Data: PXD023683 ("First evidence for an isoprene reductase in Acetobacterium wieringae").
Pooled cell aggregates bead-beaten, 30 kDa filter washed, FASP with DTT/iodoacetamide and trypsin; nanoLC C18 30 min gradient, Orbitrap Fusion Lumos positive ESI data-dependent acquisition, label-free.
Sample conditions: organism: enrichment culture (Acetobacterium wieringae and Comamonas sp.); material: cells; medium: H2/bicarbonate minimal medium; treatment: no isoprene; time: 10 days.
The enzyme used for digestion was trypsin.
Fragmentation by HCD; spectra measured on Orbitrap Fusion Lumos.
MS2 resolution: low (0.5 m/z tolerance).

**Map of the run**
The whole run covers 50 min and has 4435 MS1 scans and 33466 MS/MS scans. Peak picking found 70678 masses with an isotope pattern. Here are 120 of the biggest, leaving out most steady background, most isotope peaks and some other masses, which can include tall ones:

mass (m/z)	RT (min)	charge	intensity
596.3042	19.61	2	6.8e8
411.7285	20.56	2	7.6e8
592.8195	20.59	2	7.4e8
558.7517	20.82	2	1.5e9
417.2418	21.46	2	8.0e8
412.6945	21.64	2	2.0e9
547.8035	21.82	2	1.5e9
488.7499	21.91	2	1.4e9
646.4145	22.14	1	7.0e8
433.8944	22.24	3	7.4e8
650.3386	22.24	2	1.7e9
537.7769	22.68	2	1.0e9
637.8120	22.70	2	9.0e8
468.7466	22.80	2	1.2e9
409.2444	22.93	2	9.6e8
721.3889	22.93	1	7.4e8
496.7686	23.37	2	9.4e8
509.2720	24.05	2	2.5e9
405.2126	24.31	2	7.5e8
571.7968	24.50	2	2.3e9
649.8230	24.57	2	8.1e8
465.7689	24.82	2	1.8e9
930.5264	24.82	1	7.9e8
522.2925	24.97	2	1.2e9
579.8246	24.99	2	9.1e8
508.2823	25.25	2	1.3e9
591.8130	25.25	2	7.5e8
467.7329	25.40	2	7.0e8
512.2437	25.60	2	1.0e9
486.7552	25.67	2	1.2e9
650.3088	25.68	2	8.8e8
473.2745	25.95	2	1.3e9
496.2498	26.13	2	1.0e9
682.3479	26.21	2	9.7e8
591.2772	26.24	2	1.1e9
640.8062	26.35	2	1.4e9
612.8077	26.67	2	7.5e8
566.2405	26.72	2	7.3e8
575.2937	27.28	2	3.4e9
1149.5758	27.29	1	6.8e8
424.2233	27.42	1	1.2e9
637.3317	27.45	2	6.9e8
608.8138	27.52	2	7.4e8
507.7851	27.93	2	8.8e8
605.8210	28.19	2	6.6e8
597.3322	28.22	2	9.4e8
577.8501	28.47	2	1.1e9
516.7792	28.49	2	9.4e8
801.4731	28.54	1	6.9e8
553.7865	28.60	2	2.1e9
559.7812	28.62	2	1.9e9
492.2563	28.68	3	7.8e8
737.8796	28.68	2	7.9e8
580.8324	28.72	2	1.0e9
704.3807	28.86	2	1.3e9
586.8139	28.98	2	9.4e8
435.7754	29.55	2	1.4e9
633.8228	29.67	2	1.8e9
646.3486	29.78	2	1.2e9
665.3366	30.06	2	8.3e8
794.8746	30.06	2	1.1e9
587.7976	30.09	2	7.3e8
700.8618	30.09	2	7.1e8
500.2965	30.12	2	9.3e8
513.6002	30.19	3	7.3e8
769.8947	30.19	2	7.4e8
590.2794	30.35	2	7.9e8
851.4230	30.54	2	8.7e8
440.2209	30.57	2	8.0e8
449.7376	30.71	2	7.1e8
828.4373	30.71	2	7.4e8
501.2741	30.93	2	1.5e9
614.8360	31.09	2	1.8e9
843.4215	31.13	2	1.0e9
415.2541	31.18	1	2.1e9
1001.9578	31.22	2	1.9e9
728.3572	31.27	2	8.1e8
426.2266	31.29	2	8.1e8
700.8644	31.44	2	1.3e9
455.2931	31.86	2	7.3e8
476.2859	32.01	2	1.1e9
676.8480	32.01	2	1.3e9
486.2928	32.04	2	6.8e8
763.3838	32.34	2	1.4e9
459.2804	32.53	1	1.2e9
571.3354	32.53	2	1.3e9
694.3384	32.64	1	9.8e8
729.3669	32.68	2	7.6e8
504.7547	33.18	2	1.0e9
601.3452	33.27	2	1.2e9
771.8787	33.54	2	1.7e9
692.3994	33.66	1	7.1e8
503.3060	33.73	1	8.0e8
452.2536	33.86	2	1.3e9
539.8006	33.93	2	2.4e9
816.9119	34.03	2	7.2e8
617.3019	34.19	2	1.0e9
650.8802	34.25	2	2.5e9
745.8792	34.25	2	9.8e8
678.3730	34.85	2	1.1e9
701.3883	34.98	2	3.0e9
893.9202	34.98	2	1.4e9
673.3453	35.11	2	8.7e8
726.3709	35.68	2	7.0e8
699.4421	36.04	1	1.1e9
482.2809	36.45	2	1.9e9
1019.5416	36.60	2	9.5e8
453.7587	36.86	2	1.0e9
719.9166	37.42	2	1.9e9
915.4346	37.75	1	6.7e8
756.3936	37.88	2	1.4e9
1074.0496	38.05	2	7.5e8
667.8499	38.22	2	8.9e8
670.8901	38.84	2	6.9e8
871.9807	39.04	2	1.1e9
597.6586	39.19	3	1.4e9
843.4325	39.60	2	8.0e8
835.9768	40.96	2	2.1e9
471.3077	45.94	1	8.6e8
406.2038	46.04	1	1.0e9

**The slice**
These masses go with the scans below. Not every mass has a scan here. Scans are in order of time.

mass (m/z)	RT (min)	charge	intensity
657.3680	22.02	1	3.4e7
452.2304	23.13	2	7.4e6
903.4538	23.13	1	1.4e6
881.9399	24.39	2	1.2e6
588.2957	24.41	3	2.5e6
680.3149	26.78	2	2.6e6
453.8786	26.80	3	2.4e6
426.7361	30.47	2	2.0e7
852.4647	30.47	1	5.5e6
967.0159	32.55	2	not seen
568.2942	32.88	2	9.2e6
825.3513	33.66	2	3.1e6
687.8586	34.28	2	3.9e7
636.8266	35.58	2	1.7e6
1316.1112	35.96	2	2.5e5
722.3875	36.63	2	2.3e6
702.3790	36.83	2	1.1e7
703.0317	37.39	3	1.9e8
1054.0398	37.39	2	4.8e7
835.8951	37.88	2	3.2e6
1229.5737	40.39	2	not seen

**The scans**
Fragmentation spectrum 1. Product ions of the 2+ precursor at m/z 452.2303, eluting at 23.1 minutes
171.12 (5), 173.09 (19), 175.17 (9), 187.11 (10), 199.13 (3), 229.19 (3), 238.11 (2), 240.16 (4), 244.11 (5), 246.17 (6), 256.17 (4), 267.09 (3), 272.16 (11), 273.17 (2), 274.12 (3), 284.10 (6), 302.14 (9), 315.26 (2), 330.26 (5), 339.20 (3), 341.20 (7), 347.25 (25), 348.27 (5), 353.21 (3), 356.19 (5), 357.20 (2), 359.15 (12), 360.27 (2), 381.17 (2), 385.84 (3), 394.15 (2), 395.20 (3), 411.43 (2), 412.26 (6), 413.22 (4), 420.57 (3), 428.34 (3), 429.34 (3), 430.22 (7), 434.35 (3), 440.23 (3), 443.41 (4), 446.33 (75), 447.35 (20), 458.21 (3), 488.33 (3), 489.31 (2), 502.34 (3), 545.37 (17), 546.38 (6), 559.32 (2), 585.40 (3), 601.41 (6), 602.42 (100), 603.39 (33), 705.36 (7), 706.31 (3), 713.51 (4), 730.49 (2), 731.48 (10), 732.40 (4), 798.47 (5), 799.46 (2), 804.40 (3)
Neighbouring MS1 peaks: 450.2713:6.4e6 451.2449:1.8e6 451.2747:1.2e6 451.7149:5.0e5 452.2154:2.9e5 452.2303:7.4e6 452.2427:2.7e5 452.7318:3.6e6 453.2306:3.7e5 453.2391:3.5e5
Ion assignments: 175.17 (y1 +R) | 246.17 (y2 +A) | 347.25 (y3 +T) | 446.33 (y4 +V) | 545.37 (y5 +V) | 602.42 (y6 +G) | 731.48 (y7 +E) | 173.09 (b2 +DG) | 302.14 (b3 +E) | 359.15 (b4 +G) | 458.21 (b5 +V) | 229.19 (y2-NH3) | 330.26 (y3-NH3) | 428.34 (y4-H2O) | 585.40 (y6-NH3) | 713.51 (y7-H2O) | 284.10 (b3-H2O) | 341.20 (b4-H2O) | 440.23 (b5-H2O) | 274.12 (a3) | 360.27 (b4 M+1) | 447.35 (y4 M+1) | 546.38 (y5 M+1) | 603.39 (y6 M+1) | 732.40 (y7 M+1)
Proposed sequence: DGEGVVTAR
Estimated confidence: 0.99

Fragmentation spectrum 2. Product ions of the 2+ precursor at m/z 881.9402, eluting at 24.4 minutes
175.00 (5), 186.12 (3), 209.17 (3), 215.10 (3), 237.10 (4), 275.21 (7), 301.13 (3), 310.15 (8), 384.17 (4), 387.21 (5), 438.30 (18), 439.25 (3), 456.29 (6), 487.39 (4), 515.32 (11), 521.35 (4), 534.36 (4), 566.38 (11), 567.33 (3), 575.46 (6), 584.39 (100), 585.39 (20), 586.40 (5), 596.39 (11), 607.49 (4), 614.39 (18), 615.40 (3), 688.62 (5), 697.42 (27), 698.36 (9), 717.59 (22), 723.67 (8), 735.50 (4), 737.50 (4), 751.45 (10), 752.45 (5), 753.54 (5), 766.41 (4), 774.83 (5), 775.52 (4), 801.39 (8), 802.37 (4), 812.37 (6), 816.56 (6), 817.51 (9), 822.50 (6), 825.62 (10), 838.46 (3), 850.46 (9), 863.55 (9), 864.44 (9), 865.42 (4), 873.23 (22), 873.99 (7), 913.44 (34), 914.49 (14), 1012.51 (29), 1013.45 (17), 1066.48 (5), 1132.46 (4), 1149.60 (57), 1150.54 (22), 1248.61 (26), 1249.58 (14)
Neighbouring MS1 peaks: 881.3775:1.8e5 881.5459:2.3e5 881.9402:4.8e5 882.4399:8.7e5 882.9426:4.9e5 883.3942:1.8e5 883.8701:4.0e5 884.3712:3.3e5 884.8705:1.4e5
Ion assignments: 534.36 (y5) | 697.42 (y6 +Y) | 812.37 (y7 +D) | 913.44 (y8 +T) | 1012.51 (y9 +V) | 1149.60 (y10 +H) | 575.46 (y10++) | 1248.61 (y11 +V) | 717.59 (y13++ +GK) | 774.83 (y14++ +D) | 825.62 (y15++ +T) | 215.10 (b2 +LT) | 387.21 (b4 +DG) | 515.32 (b5 +K) | 614.39 (b6 +V) | 751.45 (b7 +H) | 850.46 (b8 +V) | 1066.48 (b10 +TD) | 1132.46 (y10-NH3) | 566.38 (y10-H2O++) | 596.39 (b6-H2O) | 487.39 (a5) | 822.50 (a8) | 873.23 (precursor-H2O++) | 615.40 (b6 M+1) | 698.36 (y6 M+1) | 752.45 (b7 M+1) | 914.49 (y8 M+1) | 1013.45 (y9 M+1) | 1150.54 (y10 M+1) | 1249.58 (y11 M+1)
Proposed sequence: LTDGKVHVTDYSNASR
Estimated confidence: 0.99

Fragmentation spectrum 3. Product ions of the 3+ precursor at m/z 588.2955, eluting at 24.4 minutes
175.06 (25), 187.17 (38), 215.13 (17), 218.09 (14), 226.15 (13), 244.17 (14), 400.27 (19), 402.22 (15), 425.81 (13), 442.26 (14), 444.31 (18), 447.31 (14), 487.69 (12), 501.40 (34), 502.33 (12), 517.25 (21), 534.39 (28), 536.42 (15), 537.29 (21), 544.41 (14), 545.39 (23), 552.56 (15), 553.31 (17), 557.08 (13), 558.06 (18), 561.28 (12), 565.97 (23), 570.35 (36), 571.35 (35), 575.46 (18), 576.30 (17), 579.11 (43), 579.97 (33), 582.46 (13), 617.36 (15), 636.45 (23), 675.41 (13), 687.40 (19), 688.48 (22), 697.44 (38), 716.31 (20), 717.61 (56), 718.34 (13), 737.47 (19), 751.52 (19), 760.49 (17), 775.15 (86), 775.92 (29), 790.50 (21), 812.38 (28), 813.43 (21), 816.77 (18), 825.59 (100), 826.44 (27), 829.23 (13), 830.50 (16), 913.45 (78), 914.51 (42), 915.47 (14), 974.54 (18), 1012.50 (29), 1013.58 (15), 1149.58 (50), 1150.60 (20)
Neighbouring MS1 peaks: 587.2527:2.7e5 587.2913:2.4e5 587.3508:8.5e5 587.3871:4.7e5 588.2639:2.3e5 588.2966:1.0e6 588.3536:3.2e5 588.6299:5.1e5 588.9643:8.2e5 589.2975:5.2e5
Same neutral mass as scan 2, at another charge and at about the same time. Shared peaks include scan 2's y7, y8, y9, y10, y10++, y13++, y14++ and y15++.
Ion assignments: 175.06 (y1 +R) | 447.31 (y4 +NAS) | 534.39 (y5 +S) | 697.44 (y6 +Y) | 812.38 (y7 +D) | 913.45 (y8 +T) | 1012.50 (y9 +V) | 1149.58 (y10 +H) | 575.46 (y10++) | 717.61 (y13++ +GKV) | 775.15 (y14++ +D) | 825.59 (y15++ +T) | 215.13 (b2 +LT) | 425.81 (b8++) | 501.40 (b14+++) | 244.17 (y2-H2O) | 187.17 (a2) | 517.25 (y5-NH3 or y14+++) | 751.52 (b7 or b14++) | 582.46 (precursor-H2O+++) | 914.51 (y8 M+1) | 1013.58 (y9 M+1) | 1150.60 (y10 M+1)
Proposed sequence: LTDGKVHVTDYSNASR
Estimated confidence: 0.99

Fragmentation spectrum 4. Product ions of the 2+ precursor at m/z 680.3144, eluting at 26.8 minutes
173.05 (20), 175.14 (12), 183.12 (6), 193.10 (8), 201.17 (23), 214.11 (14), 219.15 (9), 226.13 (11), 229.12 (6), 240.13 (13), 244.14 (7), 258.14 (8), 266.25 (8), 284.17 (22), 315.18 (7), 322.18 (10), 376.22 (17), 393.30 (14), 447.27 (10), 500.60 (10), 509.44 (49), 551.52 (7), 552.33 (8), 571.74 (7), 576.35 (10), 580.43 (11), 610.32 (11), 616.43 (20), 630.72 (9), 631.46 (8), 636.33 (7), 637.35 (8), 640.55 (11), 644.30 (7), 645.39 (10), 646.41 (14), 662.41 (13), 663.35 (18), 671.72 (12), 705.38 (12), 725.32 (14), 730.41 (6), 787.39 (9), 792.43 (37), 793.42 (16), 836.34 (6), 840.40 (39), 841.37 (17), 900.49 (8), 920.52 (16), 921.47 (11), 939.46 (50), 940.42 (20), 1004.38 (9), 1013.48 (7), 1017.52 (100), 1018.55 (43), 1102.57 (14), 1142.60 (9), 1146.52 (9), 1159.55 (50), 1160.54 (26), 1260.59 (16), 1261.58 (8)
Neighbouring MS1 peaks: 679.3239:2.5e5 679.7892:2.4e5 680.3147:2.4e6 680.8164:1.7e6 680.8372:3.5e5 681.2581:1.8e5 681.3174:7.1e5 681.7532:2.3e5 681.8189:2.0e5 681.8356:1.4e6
Ion assignments: 284.17 (y2 +HK) | 447.27 (y3 +Y) | 610.32 (y4 +Y) | 725.32 (y5 +D) | 840.40 (y6 +D) | 939.46 (y7 +V) | 1102.57 (y8 +Y) | 1159.55 (y9 +G) | 580.43 (y9++) | 1260.59 (y10 +T) | 201.17 (b2 +VT) | 258.14 (b3 +G) | 266.25 (y2-H2O) | 183.12 (b2-H2O) | 240.13 (b3-H2O) | 173.05 (a2) | 393.30 (a4) | 841.37 (y6 M+1) | 940.42 (y7 M+1) | 1160.54 (y9 M+1) | 1261.58 (y10 M+1)
Proposed sequence: VTGYVDDYYHK
Estimated confidence: 0.99

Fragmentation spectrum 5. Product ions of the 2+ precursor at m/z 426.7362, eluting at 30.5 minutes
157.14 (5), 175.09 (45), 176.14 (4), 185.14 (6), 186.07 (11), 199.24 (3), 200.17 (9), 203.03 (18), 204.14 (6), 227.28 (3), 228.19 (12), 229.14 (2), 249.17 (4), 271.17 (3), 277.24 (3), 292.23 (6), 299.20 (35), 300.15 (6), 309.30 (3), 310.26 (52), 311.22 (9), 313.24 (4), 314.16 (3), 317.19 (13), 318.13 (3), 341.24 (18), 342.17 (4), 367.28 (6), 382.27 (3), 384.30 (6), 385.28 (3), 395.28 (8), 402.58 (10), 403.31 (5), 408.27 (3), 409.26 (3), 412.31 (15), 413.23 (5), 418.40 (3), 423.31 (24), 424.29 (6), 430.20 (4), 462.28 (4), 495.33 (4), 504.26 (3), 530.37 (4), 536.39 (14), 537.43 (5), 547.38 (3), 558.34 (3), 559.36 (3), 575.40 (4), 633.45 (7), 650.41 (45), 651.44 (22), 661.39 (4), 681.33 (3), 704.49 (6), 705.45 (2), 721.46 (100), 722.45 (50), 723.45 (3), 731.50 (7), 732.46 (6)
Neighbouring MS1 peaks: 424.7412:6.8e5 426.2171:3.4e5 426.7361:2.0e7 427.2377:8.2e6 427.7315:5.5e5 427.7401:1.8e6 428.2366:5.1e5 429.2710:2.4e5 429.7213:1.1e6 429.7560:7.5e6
Ion assignments: 310.26 (y2 +YK) | 423.31 (y3 +L) | 536.39 (y4 +L) | 650.41 (y5 +N) | 721.46 (y6 +A) | 203.03 (b2 +MA) | 317.19 (b3 +N) | 430.20 (b4 +L) | 292.23 (y2-H2O) | 704.49 (y6-NH3) | 185.14 (b2-H2O) | 186.07 (b2-NH3) | 299.20 (b3-H2O) | 412.31 (b4-H2O) | 175.09 (a2) | 424.29 (y3 M+1) | 537.43 (y4 M+1) | 651.44 (y5 M+1) | 705.45 (y6-NH3 M+1) | 722.45 (y6 M+1)
Proposed sequence: MANLLYK
Estimated confidence: 0.99

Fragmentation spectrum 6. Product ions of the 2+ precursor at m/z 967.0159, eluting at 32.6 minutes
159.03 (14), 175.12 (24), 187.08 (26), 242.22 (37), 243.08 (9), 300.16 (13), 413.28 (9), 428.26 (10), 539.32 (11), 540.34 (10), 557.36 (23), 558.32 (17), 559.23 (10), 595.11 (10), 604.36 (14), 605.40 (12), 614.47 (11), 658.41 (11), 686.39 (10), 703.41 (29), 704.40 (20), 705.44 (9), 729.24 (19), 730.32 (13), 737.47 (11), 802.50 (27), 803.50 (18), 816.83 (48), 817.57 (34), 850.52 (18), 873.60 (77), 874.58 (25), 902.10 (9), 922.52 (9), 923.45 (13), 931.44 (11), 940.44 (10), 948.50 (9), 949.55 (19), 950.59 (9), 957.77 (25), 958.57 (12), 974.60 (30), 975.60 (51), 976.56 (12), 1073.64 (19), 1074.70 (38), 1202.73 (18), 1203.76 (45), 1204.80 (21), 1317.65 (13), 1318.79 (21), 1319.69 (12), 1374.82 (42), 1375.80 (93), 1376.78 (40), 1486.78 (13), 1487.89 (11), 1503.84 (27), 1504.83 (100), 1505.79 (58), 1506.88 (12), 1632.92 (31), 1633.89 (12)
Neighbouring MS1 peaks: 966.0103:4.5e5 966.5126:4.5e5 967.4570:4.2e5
Ion assignments: 175.12 (y1 +R) | 604.36 (y5) | 703.41 (y6 +V) | 802.50 (y7 +V) | 873.60 (y8 +A) | 974.60 (y9 +T) | 1073.64 (y10 +V) | 1202.73 (y11 +E) | 1317.65 (y12 +D) | 1374.82 (y13 +G) | 1503.84 (y14 +E) | 816.83 (y15++ +K) | 922.52 (y17++ +VL) | 187.08 (b2 +SV) | 300.16 (b3 +L) | 428.26 (b4 +K) | 557.36 (b5 +E) | 614.47 (b6 +G) | 729.24 (b7 +D) | 686.39 (y6-NH3) | 1486.78 (y14-NH3) | 539.32 (b5-H2O) | 940.44 (b9-NH3) | 159.03 (a2) | 874.58 (y8 M+1) | 1487.89 (y14-NH3 M+1)
Proposed sequence: SVLKEGDEVTAVVTNVDR via the M+2 peak
Estimated confidence: 0.70
Could also be: SVLKEGDEVTAVVTN(+0.98)VDR via the M+1 peak, 0.20

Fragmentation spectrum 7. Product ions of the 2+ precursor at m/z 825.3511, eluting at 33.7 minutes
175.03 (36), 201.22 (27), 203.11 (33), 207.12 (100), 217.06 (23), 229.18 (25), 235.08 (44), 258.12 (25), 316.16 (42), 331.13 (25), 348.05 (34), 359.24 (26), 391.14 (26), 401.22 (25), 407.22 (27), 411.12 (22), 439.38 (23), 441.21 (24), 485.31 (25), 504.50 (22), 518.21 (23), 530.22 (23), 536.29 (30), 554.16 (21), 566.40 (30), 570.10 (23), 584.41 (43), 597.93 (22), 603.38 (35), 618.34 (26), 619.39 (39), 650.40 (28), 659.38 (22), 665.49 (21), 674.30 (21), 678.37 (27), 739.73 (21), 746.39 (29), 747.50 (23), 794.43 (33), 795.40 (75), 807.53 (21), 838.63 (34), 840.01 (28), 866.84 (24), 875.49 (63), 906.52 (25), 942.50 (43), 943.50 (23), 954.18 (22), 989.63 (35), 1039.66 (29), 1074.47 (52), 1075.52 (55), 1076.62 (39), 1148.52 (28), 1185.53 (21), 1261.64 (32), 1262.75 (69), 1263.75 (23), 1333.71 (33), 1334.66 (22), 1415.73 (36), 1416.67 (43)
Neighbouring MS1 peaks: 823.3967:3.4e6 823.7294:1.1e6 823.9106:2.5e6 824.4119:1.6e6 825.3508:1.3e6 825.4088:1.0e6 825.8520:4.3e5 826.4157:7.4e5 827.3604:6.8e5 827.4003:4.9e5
Ion assignments: 407.22 (y3 +FIK) | 536.29 (y4 +E) | 650.40 (y5 +N) | 942.50 (y7 +EY) | 1185.53 (y9 +QD) | 1415.73 (y11 +DD) | 235.08 (b2 +SF) | 518.21 (y4-H2O) | 217.06 (b2-H2O) | 207.12 (a2) | 943.50 (y7 M+1)
Proposed sequence: SFDDQDEYNEFIK
Estimated confidence: 0.99

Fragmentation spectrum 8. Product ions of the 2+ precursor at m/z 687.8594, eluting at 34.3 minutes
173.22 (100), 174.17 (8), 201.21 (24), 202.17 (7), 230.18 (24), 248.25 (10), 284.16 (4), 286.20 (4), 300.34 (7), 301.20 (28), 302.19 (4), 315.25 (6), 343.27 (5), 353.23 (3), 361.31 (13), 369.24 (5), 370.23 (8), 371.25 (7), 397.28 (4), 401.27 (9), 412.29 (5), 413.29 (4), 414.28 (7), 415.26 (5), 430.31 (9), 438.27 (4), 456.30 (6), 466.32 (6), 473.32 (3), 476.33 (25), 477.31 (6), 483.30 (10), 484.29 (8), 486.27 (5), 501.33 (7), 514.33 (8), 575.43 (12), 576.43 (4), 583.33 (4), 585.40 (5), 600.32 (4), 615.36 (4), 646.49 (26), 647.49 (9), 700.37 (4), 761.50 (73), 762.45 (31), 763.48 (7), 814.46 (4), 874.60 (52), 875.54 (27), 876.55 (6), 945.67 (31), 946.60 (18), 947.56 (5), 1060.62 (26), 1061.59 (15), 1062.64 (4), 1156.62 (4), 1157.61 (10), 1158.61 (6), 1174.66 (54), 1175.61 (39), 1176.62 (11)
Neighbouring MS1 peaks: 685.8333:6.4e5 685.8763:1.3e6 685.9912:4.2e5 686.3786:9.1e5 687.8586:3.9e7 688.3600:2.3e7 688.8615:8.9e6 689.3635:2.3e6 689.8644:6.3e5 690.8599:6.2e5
Ion assignments: 248.25 (y2 +TK) | 361.31 (y3 +L) | 476.33 (y4 +D) | 575.43 (y5 +V) | 646.49 (y6 +A) | 761.50 (y7 +D) | 874.60 (y8 +I) | 945.67 (y9 +A) | 1060.62 (y10 +D) | 1174.66 (y11 +N) | 201.21 (b2 +SI) | 315.25 (b3 +N) | 430.31 (b4 +D) | 501.33 (b5 +A) | 230.18 (y2-H2O) | 343.27 (y3-H2O) | 1156.62 (y11-H2O) | 1157.61 (y11-NH3) | 412.29 (b4-H2O) | 483.30 (b5-H2O) | 173.22 (a2) | 477.31 (y4 M+1) | 576.43 (y5 M+1) | 647.49 (y6 M+1) | 762.45 (y7 M+1) | 875.54 (y8 M+1) | 946.60 (y9 M+1) | 1061.59 (y10 M+1) | 1158.61 (y11-NH3 M+1) | 1175.61 (y11 M+1)
Proposed sequence: SINDAIDAVDLTK
Estimated confidence: 0.99

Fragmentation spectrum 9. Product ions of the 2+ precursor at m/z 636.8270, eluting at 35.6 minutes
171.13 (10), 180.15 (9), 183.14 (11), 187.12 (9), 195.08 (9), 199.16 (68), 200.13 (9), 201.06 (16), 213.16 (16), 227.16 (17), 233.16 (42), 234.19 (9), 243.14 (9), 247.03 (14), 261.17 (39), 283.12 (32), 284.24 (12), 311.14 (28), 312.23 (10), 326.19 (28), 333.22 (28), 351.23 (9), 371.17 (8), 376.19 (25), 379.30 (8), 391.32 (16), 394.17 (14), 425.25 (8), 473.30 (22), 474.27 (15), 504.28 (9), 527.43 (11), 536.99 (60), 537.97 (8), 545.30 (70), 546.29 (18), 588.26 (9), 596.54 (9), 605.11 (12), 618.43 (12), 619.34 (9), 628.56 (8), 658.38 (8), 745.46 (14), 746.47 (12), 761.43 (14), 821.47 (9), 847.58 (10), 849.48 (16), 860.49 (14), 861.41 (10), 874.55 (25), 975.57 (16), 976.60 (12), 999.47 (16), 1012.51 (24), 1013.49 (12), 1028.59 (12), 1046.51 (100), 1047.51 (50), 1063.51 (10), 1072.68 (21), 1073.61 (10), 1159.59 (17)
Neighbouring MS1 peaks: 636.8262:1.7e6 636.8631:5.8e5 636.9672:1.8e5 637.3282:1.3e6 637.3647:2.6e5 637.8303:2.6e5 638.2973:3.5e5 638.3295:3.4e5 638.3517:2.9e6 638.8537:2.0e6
Ion assignments: 333.22 (y2 +WK) | 545.30 (y4 +PD) | 658.38 (y5 +L) | 745.46 (y6 +S) | 860.49 (y7 +D) | 1046.51 (y9 +GE) | 1159.59 (y10 +L) | 227.16 (b2 +LL) | 284.24 (b3 +G) | 199.16 (a2) | 546.29 (y4 M+1) | 861.41 (y7 M+1) | 1047.51 (y9 M+1)
Proposed sequence: LLGEDSLPDWK
Estimated confidence: 0.99

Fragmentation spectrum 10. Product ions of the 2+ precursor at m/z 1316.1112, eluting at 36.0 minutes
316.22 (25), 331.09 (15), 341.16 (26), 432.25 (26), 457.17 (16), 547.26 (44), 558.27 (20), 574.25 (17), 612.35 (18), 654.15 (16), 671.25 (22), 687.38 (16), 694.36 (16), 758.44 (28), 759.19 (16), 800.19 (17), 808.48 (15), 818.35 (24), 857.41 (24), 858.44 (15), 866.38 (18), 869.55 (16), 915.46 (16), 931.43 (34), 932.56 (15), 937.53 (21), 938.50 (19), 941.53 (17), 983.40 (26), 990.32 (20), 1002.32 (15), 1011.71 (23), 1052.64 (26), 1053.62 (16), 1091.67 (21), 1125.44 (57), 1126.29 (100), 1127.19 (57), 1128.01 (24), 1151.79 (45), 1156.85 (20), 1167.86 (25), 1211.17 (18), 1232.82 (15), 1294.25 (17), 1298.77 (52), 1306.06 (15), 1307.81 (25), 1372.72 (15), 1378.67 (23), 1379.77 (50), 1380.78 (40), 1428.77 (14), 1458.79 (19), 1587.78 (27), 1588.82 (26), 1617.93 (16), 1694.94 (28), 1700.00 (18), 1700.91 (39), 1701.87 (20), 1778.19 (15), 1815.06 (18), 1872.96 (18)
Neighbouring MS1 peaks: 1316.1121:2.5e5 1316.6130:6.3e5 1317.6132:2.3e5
Ion assignments: 432.25 (y4) | 547.26 (y5 +N(+0.98)) | 694.36 (y6 +F) | 866.38 (y8 +TA) | 937.53 (y9 +A) | 1052.64 (y10 +D) | 1458.79 (y13 +YKD) | 1587.78 (y14 +E) | 1700.91 (y15 +I) | 331.09 (b3 +TDN) | 671.25 (b6 +PNE) | 818.35 (b7 +F) | 931.43 (b8 +I) | 1694.94 (b14) | 654.15 (b6-NH3) | 800.19 (b7-H2O) | 932.56 (b8 M+1) | 1053.62 (y10 M+1) | 1588.82 (y14 M+1) | 1701.87 (y15 M+1)
Proposed sequence: TDNPNEFIIEYKDDATAFN(+0.98)GEVK
Estimated confidence: 0.98

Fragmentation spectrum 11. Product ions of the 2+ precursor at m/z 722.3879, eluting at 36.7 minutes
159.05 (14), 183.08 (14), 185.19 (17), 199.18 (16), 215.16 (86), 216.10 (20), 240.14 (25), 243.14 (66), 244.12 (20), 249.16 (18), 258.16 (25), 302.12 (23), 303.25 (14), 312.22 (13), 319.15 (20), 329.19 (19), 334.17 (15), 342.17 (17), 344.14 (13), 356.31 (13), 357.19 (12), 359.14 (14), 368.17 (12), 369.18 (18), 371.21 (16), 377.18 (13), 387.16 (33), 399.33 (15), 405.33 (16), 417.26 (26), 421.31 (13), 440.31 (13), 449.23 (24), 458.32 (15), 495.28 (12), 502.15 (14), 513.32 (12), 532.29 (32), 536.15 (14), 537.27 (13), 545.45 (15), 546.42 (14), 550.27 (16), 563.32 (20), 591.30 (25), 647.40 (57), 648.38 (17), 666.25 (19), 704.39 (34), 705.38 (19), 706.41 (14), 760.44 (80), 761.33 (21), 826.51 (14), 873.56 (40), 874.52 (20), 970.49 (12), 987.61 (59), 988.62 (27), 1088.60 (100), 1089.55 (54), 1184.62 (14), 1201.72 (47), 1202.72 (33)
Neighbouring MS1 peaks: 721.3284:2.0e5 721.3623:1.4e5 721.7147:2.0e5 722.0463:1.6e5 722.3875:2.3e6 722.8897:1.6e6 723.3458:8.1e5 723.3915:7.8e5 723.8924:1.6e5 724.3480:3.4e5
Ion assignments: 303.25 (y3 +GVK) | 417.26 (y4 +N) | 532.29 (y5 +D) | 647.40 (y6 +D) | 760.44 (y7 +L) | 873.56 (y8 +L) | 987.61 (y9 +N) | 1088.60 (y10 +T) | 1201.72 (y11 +I) | 243.14 (b2 +EI) | 356.31 (b3 +I) | 399.33 (y4-H2O) | 215.16 (a2) | 648.38 (y6 M+1) | 761.33 (y7 M+1) | 874.52 (y8 M+1) | 988.62 (y9 M+1) | 1089.55 (y10 M+1) | 1202.72 (y11 M+1)
Proposed sequence: EIITNLLDDNGVK
Estimated confidence: 0.99

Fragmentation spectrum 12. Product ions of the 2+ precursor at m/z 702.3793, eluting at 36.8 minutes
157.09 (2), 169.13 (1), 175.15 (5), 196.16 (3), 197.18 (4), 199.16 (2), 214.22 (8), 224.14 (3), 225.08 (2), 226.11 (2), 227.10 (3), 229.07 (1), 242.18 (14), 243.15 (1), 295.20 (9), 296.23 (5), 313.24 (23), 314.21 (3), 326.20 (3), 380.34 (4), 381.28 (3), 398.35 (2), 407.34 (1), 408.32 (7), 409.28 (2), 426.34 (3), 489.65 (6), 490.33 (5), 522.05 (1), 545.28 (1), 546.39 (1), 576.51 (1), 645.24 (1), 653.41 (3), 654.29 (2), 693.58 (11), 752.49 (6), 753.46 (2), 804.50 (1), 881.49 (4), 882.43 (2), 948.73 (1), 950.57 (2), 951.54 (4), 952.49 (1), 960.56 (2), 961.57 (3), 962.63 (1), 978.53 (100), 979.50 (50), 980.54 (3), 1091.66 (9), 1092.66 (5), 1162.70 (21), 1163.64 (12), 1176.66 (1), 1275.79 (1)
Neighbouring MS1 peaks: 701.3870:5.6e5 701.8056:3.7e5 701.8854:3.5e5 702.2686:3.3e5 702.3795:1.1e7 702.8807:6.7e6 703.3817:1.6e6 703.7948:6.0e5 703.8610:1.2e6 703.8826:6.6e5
Ion assignments: 175.15 (y1 +R) | 490.33 (y4 +SLD) | 653.41 (y5 +Y) | 752.49 (y6 +V) | 881.49 (y7 +E) | 978.53 (y8 +P) | 1091.66 (y9 +I) | 1162.70 (y10 +A) | 242.18 (b2 +QL) | 313.24 (b3 +A) | 426.34 (b4 +I) | 960.56 (y8-H2O) | 961.57 (y8-NH3) | 224.14 (b2-H2O) | 295.20 (b3-H2O) | 408.32 (b4-H2O) | 214.22 (a2) | 693.58 (precursor-H2O++) | 654.29 (y5 M+1) | 753.46 (y6 M+1) | 882.43 (y7 M+1) | 962.63 (y8-NH3 M+1) | 979.50 (y8 M+1) | 1092.66 (y9 M+1) | 1163.64 (y10 M+1)
Proposed sequence: QLAIPEVYSLDR
Estimated confidence: 0.99

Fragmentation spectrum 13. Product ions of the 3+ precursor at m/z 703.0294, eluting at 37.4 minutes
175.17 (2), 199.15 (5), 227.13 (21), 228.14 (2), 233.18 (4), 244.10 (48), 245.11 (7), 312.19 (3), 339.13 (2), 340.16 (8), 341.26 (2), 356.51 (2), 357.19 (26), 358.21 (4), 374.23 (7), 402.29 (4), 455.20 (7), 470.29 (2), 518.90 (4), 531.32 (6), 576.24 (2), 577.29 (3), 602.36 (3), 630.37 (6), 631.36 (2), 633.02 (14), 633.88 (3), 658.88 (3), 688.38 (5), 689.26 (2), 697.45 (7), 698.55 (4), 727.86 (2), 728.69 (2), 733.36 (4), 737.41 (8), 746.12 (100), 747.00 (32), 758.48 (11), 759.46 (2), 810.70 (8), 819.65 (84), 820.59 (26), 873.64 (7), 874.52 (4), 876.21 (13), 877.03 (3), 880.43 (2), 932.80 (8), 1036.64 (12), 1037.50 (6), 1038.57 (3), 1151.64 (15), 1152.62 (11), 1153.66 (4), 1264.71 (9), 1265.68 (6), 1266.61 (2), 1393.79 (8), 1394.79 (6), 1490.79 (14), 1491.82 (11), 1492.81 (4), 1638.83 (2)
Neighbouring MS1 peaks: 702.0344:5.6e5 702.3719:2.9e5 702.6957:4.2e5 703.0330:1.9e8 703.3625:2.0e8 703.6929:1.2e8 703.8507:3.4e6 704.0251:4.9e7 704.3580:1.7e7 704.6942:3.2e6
Ion assignments: 175.17 (y1 +R) | 402.29 (y3 +QV) | 531.32 (y4 +E) | 630.37 (y5 +V) | 758.48 (y6 +K) | 873.64 (y7 +D) | 1036.64 (y8 +Y) | 518.90 (y8++) | 1151.64 (y9 +D) | 576.24 (y9++) | 1264.71 (y10 +I) | 633.02 (y10++) | 1393.79 (y11 +E) | 1490.79 (y12 +P) | 746.12 (y12++) | 819.65 (y13++ +F) | 876.21 (y14++ +I) | 932.80 (y15++ +L) | 244.10 (b2 +DQ) | 357.19 (b3 +L) | 470.29 (b4 +I) | 688.38 (y11-H2O++) | 810.70 (y13-H2O++) | 227.13 (b2-NH3) | 339.13 (b3-H2O) | 340.16 (b3-NH3) | 358.21 (b3 M+1) | 631.36 (y5 M+1) | 759.46 (y6 M+1) | 874.52 (y7 M+1) | 1037.50 (y8 M+1) | 1152.62 (y9 M+1) | 1265.68 (y10 M+1) | 1394.79 (y11 M+1) | 1491.82 (y12 M+1)
Proposed sequence: DQLIFPEIDYDKVEQVR
Estimated confidence: 0.99

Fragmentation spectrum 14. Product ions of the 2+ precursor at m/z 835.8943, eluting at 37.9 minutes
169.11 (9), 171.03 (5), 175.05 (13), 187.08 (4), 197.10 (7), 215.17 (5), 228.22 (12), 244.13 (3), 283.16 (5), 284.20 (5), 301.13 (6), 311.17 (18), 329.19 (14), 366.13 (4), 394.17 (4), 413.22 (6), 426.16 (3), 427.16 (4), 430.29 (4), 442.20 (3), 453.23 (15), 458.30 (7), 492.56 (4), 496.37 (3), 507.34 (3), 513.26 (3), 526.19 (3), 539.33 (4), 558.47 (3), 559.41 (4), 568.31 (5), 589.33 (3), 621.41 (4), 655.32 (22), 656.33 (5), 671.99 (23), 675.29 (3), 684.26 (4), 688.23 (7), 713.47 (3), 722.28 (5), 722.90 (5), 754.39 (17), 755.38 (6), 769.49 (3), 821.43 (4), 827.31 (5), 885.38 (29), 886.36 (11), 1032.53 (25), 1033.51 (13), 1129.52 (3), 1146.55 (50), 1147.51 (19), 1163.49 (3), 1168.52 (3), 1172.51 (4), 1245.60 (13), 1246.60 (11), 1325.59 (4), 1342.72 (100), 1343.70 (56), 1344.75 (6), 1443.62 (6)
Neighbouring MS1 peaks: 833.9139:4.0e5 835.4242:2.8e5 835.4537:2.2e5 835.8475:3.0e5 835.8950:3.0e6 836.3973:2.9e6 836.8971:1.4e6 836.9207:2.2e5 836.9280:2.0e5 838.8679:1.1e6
Ion assignments: 175.05 (y1 +R) | 453.23 (y3 +YD) | 568.31 (y4 +D) | 655.32 (y5 +S) | 754.39 (y6 +V) | 885.38 (y7 +M) | 1032.53 (y8 +F) | 1146.55 (y9 +N) | 1245.60 (y10 +V) | 1342.72 (y11 +P) | 671.99 (y11++) | 1443.62 (y12 +T) | 228.22 (b3 +GGL) | 329.19 (b4 +T) | 426.16 (b5 +P) | 1129.52 (y9-NH3) | 1325.59 (y11-NH3) | 311.17 (b4-H2O) | 507.34 (b6-H2O) | 621.41 (b7-H2O) | 769.49 (b8-NH3) | 301.13 (a4) | 656.33 (y5 M+1) | 755.38 (y6 M+1) | 886.36 (y7 M+1) | 1033.51 (y8 M+1) | 1147.51 (y9 M+1) | 1246.60 (y10 M+1) | 1343.70 (y11 M+1)
Proposed sequence: GGLTPVNFMVSDYDR
Estimated confidence: 0.99

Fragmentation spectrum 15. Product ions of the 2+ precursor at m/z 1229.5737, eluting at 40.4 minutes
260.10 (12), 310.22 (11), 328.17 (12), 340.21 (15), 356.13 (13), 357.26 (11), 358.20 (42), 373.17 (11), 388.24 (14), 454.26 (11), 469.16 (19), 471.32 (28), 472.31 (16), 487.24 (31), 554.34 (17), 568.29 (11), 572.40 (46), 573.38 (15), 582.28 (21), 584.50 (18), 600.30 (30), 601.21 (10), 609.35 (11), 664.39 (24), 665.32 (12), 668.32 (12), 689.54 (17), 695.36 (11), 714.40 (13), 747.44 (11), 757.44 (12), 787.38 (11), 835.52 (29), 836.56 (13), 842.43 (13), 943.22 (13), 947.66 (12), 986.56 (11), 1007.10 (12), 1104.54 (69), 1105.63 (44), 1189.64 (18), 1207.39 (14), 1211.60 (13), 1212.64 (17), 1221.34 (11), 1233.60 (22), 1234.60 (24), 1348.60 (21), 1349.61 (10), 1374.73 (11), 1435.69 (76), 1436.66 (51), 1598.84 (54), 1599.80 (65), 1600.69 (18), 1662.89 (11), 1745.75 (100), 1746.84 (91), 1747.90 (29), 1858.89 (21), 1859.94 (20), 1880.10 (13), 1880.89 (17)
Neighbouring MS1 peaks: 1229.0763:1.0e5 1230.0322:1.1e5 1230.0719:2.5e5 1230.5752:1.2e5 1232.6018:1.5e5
Ion assignments: 664.39 (y5) | 1104.54 (y9) | 1233.60 (y10 +E) | 1348.60 (y11 +D) | 1435.69 (y12 +S) | 1598.84 (y13 +Y) | 1745.75 (y14 +F) | 1858.89 (y15 +I) | 986.56 (y16++ +L) | 358.20 (b3 +ELD) | 487.24 (b4 +E) | 600.30 (b5 +L) | 340.21 (b3-H2O) | 469.16 (b4-H2O) | 582.28 (b5-H2O) | 695.36 (b6-H2O) | 842.43 (b7-H2O) | 572.40 (a5) | 601.21 (b5 M+1) | 665.32 (y5 M+1) | 1105.63 (y9 M+1) | 1349.61 (y11 M+1) | 1436.66 (y12 M+1) | 1599.80 (y13 M+1) | 1746.84 (y14 M+1) | 1859.94 (y15 M+1)
Proposed sequence: ELDELIFYSDEPETITQMER
Estimated confidence: 0.99

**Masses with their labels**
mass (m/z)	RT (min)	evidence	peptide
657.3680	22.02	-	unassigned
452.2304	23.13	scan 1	DGEGVVTAR
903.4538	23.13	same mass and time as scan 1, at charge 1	DGEGVVTAR
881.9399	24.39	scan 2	LTDGKVHVTDYSNASR
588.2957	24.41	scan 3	LTDGKVHVTDYSNASR
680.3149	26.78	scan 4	VTGYVDDYYHK
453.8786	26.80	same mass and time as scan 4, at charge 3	VTGYVDDYYHK
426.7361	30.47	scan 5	MANLLYK
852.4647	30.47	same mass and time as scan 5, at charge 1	MANLLYK
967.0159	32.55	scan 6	SVLKEGDEVTAVVTNVDR via the M+2 peak (uncertain)
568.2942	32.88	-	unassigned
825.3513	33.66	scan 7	SFDDQDEYNEFIK
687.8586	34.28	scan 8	SINDAIDAVDLTK
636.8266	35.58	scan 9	LLGEDSLPDWK
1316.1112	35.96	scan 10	TDNPNEFIIEYKDDATAFN(+0.98)GEVK
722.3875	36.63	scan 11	EIITNLLDDNGVK
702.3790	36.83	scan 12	QLAIPEVYSLDR
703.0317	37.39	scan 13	DQLIFPEIDYDKVEQVR
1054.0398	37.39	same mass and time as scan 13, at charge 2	DQLIFPEIDYDKVEQVR
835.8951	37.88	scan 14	GGLTPVNFMVSDYDR
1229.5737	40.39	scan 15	ELDELIFYSDEPETITQMER